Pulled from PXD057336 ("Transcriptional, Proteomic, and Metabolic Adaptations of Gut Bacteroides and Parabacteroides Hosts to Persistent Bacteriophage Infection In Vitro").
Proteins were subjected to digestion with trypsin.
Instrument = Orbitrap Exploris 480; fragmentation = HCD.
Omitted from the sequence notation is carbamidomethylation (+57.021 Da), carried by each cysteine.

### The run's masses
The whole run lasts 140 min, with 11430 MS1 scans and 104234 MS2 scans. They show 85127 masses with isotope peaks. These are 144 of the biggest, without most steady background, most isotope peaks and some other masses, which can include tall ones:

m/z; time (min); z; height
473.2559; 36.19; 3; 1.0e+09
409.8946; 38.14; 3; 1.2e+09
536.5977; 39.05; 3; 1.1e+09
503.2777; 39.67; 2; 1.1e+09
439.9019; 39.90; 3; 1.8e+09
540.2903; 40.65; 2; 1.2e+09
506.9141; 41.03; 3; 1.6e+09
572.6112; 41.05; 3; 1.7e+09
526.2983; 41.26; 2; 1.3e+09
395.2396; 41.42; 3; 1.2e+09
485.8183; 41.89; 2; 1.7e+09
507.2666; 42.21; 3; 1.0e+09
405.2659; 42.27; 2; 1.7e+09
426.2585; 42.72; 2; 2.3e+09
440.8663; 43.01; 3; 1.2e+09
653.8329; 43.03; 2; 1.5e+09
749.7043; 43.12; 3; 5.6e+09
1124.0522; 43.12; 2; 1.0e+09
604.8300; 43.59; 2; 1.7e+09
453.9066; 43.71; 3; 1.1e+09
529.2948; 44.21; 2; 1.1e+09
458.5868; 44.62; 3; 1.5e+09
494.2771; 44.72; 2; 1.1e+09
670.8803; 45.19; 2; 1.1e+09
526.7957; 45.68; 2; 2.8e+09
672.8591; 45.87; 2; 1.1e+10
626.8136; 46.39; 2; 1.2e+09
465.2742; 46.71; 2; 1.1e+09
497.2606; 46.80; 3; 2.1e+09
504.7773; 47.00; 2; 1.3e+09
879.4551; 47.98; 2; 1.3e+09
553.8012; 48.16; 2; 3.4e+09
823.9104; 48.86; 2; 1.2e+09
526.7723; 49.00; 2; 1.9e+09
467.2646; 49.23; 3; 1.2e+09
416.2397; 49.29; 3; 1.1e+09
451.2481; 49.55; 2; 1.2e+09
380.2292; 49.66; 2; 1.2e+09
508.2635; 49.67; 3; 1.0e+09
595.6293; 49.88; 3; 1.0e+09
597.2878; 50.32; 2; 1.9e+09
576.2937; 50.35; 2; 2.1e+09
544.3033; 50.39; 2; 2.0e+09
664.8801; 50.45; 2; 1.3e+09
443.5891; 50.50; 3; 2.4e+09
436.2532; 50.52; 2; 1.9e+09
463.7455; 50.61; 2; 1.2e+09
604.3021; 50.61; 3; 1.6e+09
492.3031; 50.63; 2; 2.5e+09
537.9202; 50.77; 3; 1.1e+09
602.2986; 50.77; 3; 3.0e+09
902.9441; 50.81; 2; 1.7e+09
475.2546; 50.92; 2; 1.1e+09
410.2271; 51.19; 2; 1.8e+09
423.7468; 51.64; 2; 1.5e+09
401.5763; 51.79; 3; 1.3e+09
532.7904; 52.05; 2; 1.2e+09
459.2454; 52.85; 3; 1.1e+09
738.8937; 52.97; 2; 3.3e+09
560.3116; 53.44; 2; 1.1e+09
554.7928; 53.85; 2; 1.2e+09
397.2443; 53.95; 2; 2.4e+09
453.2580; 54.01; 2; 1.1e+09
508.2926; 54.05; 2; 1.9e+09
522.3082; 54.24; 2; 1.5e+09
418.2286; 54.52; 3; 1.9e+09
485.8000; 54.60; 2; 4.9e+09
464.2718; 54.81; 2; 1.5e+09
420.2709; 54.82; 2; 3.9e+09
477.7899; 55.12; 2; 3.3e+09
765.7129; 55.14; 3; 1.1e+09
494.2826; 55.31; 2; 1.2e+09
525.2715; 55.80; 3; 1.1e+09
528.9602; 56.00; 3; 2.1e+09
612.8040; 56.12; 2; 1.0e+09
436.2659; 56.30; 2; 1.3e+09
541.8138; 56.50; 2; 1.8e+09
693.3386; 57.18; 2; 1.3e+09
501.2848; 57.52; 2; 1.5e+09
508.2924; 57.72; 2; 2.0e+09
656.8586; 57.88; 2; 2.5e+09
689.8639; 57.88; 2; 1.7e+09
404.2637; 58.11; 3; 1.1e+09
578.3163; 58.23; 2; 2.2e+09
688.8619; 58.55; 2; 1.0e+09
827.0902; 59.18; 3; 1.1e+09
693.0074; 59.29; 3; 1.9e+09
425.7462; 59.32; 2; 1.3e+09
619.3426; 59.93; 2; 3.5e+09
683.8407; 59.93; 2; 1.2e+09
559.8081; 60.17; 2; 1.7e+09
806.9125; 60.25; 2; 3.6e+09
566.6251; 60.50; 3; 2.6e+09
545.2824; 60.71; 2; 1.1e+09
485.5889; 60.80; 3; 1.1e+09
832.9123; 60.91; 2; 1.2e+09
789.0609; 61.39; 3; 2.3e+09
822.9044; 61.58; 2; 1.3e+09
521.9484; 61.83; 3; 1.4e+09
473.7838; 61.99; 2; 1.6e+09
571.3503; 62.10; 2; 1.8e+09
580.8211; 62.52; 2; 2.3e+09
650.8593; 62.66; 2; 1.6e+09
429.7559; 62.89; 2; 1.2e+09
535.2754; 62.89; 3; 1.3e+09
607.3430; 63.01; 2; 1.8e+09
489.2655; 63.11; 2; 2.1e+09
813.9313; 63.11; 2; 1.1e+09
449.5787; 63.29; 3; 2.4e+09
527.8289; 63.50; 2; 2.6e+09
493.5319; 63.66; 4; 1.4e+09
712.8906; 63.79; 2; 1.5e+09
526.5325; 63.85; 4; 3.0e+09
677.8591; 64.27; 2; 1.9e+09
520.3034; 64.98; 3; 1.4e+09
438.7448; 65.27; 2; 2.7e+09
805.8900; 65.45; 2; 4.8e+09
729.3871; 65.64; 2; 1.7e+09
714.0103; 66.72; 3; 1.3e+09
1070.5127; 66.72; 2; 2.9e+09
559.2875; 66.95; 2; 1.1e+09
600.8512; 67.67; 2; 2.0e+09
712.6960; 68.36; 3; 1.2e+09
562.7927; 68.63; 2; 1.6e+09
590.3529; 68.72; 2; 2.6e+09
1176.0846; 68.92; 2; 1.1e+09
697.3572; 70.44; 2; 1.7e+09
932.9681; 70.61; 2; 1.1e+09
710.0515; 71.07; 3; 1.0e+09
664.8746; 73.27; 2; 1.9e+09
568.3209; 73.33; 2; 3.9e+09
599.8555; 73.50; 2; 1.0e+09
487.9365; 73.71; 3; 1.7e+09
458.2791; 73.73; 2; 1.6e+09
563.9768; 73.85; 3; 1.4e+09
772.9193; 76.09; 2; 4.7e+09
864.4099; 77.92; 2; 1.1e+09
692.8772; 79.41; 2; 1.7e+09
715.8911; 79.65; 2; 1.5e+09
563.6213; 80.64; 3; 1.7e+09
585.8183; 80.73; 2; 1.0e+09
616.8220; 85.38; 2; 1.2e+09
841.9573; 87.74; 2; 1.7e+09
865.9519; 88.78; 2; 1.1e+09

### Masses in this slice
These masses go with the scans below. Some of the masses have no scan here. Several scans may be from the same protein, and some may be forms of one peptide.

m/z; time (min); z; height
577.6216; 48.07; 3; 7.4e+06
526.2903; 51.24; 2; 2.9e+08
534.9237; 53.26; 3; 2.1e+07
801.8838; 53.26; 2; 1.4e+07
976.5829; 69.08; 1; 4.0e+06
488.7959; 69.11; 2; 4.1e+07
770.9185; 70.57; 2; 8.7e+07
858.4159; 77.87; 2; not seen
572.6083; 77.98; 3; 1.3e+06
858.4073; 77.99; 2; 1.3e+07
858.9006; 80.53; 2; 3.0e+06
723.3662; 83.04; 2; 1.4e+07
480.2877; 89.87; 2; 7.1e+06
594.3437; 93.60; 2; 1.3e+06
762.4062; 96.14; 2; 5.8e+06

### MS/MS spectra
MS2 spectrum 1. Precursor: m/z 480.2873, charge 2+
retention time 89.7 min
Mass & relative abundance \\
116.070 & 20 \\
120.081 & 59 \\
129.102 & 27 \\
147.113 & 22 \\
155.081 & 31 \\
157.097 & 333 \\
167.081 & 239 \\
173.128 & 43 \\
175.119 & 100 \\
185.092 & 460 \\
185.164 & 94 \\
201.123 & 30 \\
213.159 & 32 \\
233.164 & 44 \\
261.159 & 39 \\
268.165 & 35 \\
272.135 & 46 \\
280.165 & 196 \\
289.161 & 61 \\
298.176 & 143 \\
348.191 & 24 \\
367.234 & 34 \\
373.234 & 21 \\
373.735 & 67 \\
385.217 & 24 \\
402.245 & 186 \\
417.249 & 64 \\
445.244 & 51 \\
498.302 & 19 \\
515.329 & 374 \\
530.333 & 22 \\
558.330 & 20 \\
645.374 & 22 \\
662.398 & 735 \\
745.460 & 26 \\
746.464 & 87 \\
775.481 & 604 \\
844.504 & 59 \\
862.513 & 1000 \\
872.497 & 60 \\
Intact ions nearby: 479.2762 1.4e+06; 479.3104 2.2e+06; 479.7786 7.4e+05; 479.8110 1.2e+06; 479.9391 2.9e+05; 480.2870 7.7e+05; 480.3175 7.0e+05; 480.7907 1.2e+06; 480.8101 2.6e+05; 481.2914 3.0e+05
Interpretation: PSLFLINR (very high, 99%)
Source protein: DUF4369 domain-containing protein (EAJ06_00860, A0A415AEL4, Bacteroides intestinalis)
Peak assignments: 862.513 (y7), 662.398 (y5), 775.481 (y6), 185.092 (b2), 515.329 (y4), 157.097 (a2), 167.081 (b2-H2O), 280.165 (b3-H2O), 402.245 (y3), 298.176 (b3), 175.119 (y1), 417.249 (a4), 289.161 (y2), 844.504 (y7-H2O), 120.081 (immonium F), 445.244 (b4), 272.135 (y2-NH3), 233.164 (int(LF-CO)), 173.128 (int(SL-CO)), 261.159 (int(LF)), 201.123 (int(SL)), 385.217 (y3-NH3), 348.191 (int(SLF)), 530.333 (a5), 645.374 (y5-NH3), 558.330 (b5), 498.302 (y4-NH3)

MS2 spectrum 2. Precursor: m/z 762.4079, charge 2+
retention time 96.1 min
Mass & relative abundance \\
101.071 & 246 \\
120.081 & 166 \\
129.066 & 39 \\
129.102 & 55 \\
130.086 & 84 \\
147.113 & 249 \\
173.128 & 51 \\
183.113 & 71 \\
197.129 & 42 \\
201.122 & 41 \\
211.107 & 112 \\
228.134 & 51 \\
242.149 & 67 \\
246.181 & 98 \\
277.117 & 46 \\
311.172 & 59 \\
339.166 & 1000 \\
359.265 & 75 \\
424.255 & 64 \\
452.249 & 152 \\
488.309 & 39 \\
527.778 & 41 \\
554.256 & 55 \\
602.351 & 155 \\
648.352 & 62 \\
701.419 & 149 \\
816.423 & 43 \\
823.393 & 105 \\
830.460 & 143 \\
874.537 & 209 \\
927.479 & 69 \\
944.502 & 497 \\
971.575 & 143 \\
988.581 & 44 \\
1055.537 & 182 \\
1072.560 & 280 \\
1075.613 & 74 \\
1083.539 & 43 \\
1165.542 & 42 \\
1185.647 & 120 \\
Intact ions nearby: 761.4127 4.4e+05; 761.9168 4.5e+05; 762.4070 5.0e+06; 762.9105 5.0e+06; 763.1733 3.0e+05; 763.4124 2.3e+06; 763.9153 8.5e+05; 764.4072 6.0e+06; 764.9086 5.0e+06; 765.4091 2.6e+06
Interpretation: [Gln->pyro-Glu]-QVQLQNEVNELVK (very high, 99%)
Source protein: DUF4369 domain-containing protein (EAJ06_00860, A0A415AEL4, Bacteroides intestinalis)
Peak assignments: 339.166 (b3), 944.502 (y8), 1072.560 (y9), 147.113 (y1), 101.071 (immonium Q), 1055.537 (y9-NH3), 602.351 (y5), 452.249 (b4), 701.419 (y6), 830.460 (y7), 1185.647 (y10), 211.107 (b2), 823.393 (b7), 246.181 (y2), 130.086 (y1-NH3), 359.265 (y3), 183.113 (a2), 927.479 (y8-NH3), 242.149 (int(QL)), 424.255 (a4), 648.352 (y11-H2O++), 311.172 (a3), 129.102 (y1-H2O), 228.134 (int(VQ)), 1165.542 (b10), 527.778 (y9-H2O++), 488.309 (y4)

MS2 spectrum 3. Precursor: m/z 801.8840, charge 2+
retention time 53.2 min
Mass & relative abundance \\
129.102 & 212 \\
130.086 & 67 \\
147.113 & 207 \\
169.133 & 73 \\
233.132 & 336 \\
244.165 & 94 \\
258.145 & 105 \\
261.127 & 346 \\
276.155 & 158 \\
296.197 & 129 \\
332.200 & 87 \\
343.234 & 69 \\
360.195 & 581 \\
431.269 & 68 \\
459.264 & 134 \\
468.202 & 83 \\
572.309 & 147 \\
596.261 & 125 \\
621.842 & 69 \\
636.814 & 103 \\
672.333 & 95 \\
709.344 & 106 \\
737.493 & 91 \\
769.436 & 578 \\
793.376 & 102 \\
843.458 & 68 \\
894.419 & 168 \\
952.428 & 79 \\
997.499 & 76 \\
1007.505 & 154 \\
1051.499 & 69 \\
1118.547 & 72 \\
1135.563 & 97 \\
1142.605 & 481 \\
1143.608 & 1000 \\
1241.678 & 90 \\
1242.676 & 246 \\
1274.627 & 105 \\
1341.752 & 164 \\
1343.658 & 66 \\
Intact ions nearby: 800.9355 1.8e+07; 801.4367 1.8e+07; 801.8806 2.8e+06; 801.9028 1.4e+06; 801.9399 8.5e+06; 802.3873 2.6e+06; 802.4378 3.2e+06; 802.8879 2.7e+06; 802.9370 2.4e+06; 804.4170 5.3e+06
Interpretation: MQAHQIGADVFEEK (very high, 99%)
Source protein: DUF4369 domain-containing protein (EAJ06_00860, A0A415AEL4, Bacteroides intestinalis)
Peak assignments: 129.102 (y1-H2O), 147.113 (y1), 894.419 (y8), 276.155 (y2), 1007.505 (y9), 596.261 (b5), 709.344 (b6), 258.145 (y2-H2O), 636.814 (y11++), 793.376 (p-NH3++), 1135.563 (y10), 672.333 (y12++), 468.202 (b4), 952.428 (b9), 1051.499 (b10), 130.086 (y1-NH3), 1343.658 (y12)
Probable co-eluting peptide: M[Oxidation]IVVPVKEGENIEK, charge 2, m/z 800.93; its peaks: 261.127 (b2), 360.195 (b3), 459.264 (b4), 1142.605 (y10), 1241.678 (y11)

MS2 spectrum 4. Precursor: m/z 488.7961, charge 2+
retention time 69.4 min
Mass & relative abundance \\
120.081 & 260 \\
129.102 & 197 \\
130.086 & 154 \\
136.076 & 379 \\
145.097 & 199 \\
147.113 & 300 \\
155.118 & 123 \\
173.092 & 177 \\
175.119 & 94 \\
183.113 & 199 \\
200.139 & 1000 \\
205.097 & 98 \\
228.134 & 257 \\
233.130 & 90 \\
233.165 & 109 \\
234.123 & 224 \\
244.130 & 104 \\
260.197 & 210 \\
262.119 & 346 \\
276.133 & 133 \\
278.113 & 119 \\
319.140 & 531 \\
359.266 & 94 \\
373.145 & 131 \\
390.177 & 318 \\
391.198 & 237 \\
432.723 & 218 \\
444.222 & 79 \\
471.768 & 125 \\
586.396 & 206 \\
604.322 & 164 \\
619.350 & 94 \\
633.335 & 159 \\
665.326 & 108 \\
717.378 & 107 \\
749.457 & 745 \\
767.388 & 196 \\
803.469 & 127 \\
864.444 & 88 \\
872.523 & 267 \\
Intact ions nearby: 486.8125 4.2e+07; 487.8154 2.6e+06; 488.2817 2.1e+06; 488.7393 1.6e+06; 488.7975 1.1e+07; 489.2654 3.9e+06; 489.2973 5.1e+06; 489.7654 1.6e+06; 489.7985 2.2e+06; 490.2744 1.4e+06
Interpretation: NLYNIVIK (very high, 99%)
Source protein: DUF4369 domain-containing protein (EAJ06_00860, A0A415AEL4, Bacteroides intestinalis)
Peak assignments: 200.139 (a2), 749.457 (y6), 136.076 (immonium Y), 147.113 (y1), 228.134 (b2), 391.198 (b3), 260.197 (y2), 586.396 (y5), 129.102 (y1-H2O), 130.086 (y1-NH3), 278.113 (int(YN)), 359.266 (y3)

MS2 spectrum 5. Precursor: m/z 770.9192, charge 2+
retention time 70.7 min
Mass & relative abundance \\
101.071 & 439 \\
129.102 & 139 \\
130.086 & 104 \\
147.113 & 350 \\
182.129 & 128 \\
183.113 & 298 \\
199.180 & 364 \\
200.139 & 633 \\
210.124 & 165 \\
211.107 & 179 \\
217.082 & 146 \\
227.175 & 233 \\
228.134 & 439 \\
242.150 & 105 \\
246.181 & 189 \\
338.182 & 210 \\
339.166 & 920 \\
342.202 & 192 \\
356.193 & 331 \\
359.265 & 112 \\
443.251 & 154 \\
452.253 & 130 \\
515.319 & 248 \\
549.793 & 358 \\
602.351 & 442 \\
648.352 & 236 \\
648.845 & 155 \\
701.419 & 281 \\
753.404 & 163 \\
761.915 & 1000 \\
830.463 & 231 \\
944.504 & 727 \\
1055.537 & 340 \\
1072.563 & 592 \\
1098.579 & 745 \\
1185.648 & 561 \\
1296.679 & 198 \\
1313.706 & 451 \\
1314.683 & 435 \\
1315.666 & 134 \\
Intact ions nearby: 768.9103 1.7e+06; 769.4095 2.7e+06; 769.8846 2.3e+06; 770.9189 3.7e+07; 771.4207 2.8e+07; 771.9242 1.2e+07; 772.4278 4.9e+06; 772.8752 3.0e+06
Compared with scan 2, the neutral mass is about 17.02 Da heavier. Shared peaks include scan 2's y2, y3, y5, y6, y7, y8, y9 and y10. Moved by the same mass: that scan's b2 to 228.134, b3 to 356.193.
Interpretation: QVQLQNEVNELVK (very high, 99%)
Source protein: DUF4369 domain-containing protein (EAJ06_00860, A0A415AEL4, Bacteroides intestinalis)
Peak assignments: 761.915 (p-H2O++), 339.166 (b3-NH3), 944.504 (y8), 200.139 (a2), 1072.563 (y9), 1185.648 (y10), 1313.706 (y11), 602.351 (y5), 101.071 (a1), 228.134 (b2), 147.113 (y1), 1055.537 (y9-NH3), 356.193 (b3), 701.419 (y6), 648.352 (y11-H2O++), 830.463 (y7), 338.182 (b3-H2O), 1296.679 (y11-NH3), 246.181 (y2), 211.107 (b2-NH3), 210.124 (b2-H2O), 648.845 (y11-NH3++), 129.102 (y1-H2O), 452.253 (b4-NH3), 359.265 (y3), 242.150 (int(QL)), 130.086 (y1-NH3)
Probable co-eluting peptide: LLDTPADNVSPLTGK, charge 2, m/z 770.92; its peaks: 227.175 (b2), 342.202 (b3), 443.251 (b4), 515.319 (y5), 1098.579 (y11)

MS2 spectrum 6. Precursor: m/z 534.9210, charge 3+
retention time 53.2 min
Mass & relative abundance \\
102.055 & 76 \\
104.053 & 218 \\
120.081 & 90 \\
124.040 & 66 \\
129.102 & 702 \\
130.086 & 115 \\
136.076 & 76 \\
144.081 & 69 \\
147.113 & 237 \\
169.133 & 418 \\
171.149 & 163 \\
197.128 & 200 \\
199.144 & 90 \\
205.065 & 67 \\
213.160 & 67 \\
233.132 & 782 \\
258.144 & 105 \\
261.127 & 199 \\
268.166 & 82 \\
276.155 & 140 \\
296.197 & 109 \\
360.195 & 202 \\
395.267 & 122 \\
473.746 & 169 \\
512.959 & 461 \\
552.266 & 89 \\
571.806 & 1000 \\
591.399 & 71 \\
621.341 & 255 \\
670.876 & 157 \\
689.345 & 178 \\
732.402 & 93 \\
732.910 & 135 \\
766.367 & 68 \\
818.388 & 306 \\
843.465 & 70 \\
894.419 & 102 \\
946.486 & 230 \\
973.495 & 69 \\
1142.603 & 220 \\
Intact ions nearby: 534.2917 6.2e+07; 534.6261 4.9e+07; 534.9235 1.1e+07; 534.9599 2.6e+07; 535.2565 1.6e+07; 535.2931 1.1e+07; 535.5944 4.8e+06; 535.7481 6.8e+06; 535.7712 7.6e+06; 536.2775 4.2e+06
The same neutral mass as scan 3, at another charge and at about the same time. Shared peaks include that scan's y1, y2 and y8.
Interpretation: MQAHQIGADVFEEK (high, 90%)
Source protein: DUF4369 domain-containing protein (EAJ06_00860, A0A415AEL4, Bacteroides intestinalis)
Peak assignments: 129.102 (y1-H2O), 147.113 (y1), 104.053 (immonium M), 276.155 (y2), 130.086 (y1-NH3), 258.144 (y2-H2O), 894.419 (y8), 120.081 (immonium F), 552.266 (y4), 102.055 (immonium E), 766.367 (b7)
Probable co-eluting peptide: M[Oxidation]IVVPVKEGENIEK, charge 3, m/z 534.29; its peaks: 261.127 (b2), 360.195 (b3), 689.345 (y6), 818.388 (y7), 946.486 (y8), 1142.603 (y10)

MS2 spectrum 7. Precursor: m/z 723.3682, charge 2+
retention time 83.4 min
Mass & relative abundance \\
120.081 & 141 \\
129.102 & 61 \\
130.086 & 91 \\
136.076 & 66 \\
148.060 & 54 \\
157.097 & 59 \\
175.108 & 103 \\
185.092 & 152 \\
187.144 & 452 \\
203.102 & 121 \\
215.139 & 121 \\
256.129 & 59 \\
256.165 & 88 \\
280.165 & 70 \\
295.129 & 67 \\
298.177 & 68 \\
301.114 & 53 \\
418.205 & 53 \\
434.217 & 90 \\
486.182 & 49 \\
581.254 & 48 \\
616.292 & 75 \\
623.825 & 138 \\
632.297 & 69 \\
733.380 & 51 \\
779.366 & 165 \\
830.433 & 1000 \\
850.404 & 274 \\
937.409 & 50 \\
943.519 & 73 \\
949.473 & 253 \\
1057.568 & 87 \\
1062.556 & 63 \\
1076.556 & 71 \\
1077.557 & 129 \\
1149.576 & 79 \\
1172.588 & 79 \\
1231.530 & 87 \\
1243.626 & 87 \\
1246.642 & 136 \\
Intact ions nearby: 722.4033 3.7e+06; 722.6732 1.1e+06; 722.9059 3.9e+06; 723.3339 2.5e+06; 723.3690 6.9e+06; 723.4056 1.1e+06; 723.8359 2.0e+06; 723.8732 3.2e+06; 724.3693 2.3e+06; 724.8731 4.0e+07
Interpretation: TTADNLPWICVR (high, 90%)
Source protein: DUF4369 domain-containing protein (EAJ06_00860, A0A415AEL4, Bacteroides intestinalis)
Peak assignments: 830.433 (y6), 185.092 (b2-H2O), 203.102 (b2), 175.108 (a2), 434.217 (y3), 1243.626 (y10), 1057.568 (y8), 1172.588 (y9), 616.292 (b6), 943.519 (y7), 256.129 (b3-H2O), 301.114 (int(ADN)), 733.380 (y5), 486.182 (b5-NH3)

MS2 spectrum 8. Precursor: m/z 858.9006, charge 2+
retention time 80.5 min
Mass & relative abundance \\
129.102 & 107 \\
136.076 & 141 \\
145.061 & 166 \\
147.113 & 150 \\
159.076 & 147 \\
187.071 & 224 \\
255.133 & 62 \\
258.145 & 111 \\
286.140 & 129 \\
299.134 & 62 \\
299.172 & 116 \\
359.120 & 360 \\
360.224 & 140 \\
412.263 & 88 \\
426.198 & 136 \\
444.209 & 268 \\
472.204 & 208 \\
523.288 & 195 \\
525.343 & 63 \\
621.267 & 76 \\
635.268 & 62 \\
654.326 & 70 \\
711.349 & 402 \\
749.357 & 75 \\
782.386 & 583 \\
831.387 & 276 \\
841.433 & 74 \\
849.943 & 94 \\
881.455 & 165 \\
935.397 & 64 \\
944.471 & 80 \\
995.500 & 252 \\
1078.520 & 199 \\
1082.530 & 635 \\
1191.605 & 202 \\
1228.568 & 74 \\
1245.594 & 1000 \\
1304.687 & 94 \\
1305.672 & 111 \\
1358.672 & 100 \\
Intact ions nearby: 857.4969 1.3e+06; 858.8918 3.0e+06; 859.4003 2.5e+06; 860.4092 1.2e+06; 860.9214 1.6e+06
Interpretation: DAN[Deamidated]GIYSNVAGMYNVK (high, 95%)
Source protein: DUF4369 domain-containing protein (EAJ06_00860, A0A415AEL4, Bacteroides intestinalis)
Peak assignments: 1245.594 (y11), 1082.530 (y10), 782.386 (y7), 711.349 (y6), 359.120 (b4), 444.209 (a5), 995.500 (y9), 187.071 (b2), 472.204 (b5), 523.288 (y4), 881.455 (y8), 147.113 (y1), 159.076 (a2), 136.076 (immonium Y), 360.224 (y3), 286.140 (int(N[Deamidated]GI)), 129.102 (y1-H2O), 1358.672 (y12), 1228.568 (y11-NH3), 654.326 (y5), 635.268 (b6)

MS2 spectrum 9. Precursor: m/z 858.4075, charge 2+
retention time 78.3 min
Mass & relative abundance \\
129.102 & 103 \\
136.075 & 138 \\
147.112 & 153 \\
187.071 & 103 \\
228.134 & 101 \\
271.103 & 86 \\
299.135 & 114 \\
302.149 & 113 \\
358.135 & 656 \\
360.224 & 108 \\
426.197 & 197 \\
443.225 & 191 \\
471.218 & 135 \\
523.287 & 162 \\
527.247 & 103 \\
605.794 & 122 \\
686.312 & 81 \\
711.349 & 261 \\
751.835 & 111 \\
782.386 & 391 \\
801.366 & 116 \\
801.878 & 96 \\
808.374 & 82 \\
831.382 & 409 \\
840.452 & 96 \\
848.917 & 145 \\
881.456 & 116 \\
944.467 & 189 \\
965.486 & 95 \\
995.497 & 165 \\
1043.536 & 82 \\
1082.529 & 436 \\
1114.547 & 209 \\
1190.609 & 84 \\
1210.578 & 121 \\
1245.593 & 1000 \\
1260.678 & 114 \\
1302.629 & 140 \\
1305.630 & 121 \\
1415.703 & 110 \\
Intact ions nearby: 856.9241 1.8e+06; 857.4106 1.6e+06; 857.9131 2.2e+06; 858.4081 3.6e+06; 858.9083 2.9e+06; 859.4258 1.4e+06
Compared with scan 8, the neutral mass is about 0.99 Da lighter. Shared peaks include that scan's y3, y4, y6, y7, y8, y9, y10 and y11. Shifted by that mass: that scan's b4 to 358.135, b5 to 471.218.
Interpretation: DANGIYSNVAGMYNVK (very high, 99%)
Source protein: DUF4369 domain-containing protein (EAJ06_00860, A0A415AEL4, Bacteroides intestinalis)
Peak assignments: 1245.593 (y11), 358.135 (b4), 1082.529 (y10), 782.386 (y7), 711.349 (y6), 443.225 (a5), 995.497 (y9), 523.287 (y4), 147.112 (y1), 136.075 (immonium Y), 471.218 (b5), 881.456 (y8), 1415.703 (y13), 360.224 (y3), 187.071 (b2), 129.102 (y1-H2O), 228.134 (int(VAG))

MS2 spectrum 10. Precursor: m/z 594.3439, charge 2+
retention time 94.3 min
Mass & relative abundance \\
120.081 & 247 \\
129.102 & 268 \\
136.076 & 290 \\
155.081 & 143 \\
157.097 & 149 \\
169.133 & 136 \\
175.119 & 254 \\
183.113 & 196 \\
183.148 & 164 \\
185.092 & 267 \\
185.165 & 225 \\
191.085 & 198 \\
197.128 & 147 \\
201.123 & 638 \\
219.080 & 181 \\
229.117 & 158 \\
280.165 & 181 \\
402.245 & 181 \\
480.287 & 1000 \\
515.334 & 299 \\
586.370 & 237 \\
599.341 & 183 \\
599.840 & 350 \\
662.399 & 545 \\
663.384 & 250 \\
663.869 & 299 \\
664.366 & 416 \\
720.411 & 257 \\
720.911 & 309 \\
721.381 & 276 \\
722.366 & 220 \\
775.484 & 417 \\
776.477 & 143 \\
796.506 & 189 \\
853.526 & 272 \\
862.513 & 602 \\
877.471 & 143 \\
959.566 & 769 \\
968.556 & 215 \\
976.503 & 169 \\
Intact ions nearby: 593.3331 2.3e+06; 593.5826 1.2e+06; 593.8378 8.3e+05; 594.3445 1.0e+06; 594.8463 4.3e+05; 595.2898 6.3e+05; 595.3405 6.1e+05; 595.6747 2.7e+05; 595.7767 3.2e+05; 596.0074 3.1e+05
Against scan 1, this peptide measures about 228.11 Da heavier. Recurring here: that scan's y1, y3, y4, y5, y6 and y7.
Interpretation: EVPSLFLINR (very high, 99%)
Source protein: DUF4369 domain-containing protein (EAJ06_00860, A0A415AEL4, Bacteroides intestinalis)
Peak assignments: 480.287 (y8++), 959.566 (y8), 201.123 (a2), 862.513 (y7), 662.399 (y5), 775.484 (y6), 515.334 (y4), 185.092 (int(PS)), 175.119 (y1), 120.081 (immonium F), 402.245 (y3), 229.117 (b2), 157.097 (int(PS-CO)), 197.128 (int(VP)), 169.133 (int(VP-CO))

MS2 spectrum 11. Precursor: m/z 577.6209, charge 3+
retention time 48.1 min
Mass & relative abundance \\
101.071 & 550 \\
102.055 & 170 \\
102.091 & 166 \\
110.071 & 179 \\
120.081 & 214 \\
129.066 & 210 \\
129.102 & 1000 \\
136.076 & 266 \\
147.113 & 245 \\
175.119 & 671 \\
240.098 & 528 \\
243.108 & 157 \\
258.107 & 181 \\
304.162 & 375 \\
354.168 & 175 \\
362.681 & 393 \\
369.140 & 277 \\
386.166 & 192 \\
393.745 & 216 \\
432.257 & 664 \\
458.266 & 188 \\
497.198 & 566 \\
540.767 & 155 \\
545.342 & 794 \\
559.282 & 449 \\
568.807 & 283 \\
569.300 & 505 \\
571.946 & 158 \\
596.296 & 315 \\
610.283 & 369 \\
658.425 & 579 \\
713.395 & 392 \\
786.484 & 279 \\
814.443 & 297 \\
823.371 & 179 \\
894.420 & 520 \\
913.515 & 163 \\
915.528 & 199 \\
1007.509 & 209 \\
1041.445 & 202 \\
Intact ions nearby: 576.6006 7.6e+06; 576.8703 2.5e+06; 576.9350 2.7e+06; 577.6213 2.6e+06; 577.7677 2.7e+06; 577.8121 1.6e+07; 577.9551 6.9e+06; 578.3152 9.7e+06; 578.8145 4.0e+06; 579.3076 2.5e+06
Relative to scan 3, this peptide measures about 128.09 Da heavier. Recurring here: scan 3's y1, y8 and y9. Shifted by that mass: scan 3's b4 to 596.296 (b5 here).
Interpretation: KMQAHQIGADVFEEK (high, 90%)
Source protein: DUF4369 domain-containing protein (EAJ06_00860, A0A415AEL4, Bacteroides intestinalis)
Peak assignments: 129.102 (y1-H2O), 101.071 (immonium Q), 894.420 (y8), 559.282 (y10-H2O++), 362.681 (b6++), 596.296 (b5), 147.113 (y1), 120.081 (immonium F), 1007.509 (y9), 110.071 (immonium H), 354.168 (b6-NH3++), 102.055 (immonium E), 571.946 (p-NH3+++), 540.767 (b10++)
Probable co-eluting peptide: GGQVTPNVIDR, charge 2, m/z 578.31; its peaks: 175.119 (y1), 243.108 (b3), 713.395 (y6), 814.443 (y7), 913.515 (y8)

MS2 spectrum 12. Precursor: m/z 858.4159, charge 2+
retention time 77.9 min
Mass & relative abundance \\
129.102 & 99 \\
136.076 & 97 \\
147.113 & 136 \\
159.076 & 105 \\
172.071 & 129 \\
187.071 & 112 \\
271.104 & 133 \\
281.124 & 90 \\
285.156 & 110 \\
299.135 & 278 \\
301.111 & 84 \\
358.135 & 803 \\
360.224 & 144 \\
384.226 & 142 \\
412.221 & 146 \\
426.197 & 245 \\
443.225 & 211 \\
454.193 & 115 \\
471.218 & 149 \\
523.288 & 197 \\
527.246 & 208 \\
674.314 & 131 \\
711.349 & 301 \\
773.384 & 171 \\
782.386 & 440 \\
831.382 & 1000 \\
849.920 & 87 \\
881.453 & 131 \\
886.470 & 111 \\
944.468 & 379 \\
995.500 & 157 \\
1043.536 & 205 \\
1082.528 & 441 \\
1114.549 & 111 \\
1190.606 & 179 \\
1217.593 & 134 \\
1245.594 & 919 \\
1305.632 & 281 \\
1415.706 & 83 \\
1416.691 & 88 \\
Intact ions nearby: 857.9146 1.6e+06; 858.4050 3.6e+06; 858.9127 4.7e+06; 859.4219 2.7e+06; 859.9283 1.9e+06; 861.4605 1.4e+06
The same precursor as scan 9 and at about the same time. Shared peaks include that scan's y4, y6, y7, y8, y9, y10, y11 and y13.
Interpretation: DANGIYSNVAGMYNVK (high, 90%)
Source protein: DUF4369 domain-containing protein (EAJ06_00860, A0A415AEL4, Bacteroides intestinalis)
Peak assignments: 1245.594 (y11), 358.135 (b4), 1082.528 (y10), 782.386 (y7), 711.349 (y6), 443.225 (a5), 523.288 (y4), 995.500 (y9), 471.218 (b5), 360.224 (y3), 147.113 (y1), 881.453 (y8), 172.071 (int(NG)), 454.193 (b5-NH3), 187.071 (b2), 285.156 (int(NGI)), 159.076 (a2), 129.102 (y1-H2O), 136.076 (immonium Y), 301.111 (b3), 1415.706 (y13)

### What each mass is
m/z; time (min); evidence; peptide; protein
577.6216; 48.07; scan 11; KMQAHQIGADVFEEK; DUF4369 domain-containing protein (A0A415AEL4)
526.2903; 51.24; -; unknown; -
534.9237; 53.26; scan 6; MQAHQIGADVFEEK; DUF4369 domain-containing protein (A0A415AEL4)
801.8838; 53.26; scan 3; MQAHQIGADVFEEK; DUF4369 domain-containing protein (A0A415AEL4)
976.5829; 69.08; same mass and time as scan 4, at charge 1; NLYNIVIK; DUF4369 domain-containing protein (A0A415AEL4)
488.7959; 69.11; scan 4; NLYNIVIK; DUF4369 domain-containing protein (A0A415AEL4)
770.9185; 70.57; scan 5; QVQLQNEVNELVK; DUF4369 domain-containing protein (A0A415AEL4)
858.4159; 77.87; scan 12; DANGIYSNVAGMYNVK; DUF4369 domain-containing protein (A0A415AEL4)
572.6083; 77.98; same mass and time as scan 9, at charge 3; DANGIYSNVAGMYNVK; DUF4369 domain-containing protein (A0A415AEL4)
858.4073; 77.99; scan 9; DANGIYSNVAGMYNVK; DUF4369 domain-containing protein (A0A415AEL4)
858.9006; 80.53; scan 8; DAN[Deamidated]GIYSNVAGMYNVK; DUF4369 domain-containing protein (A0A415AEL4)
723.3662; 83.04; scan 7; TTADNLPWICVR; DUF4369 domain-containing protein (A0A415AEL4)
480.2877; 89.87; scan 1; PSLFLINR; DUF4369 domain-containing protein (A0A415AEL4)
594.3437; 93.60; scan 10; EVPSLFLINR; DUF4369 domain-containing protein (A0A415AEL4)
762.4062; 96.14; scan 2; [Gln->pyro-Glu]-QVQLQNEVNELVK; DUF4369 domain-containing protein (A0A415AEL4)

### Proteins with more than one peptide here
- Scans 1, 2, 3, 4, 5, 6, 7, 8, 9, 10, 11 and 12: 8 peptides of DUF4369 domain-containing protein (EAJ06_00860, A0A415AEL4, Bacteroides intestinalis). These scans cover residues 124-151, 222-229 and 324-361 of its 383 residues.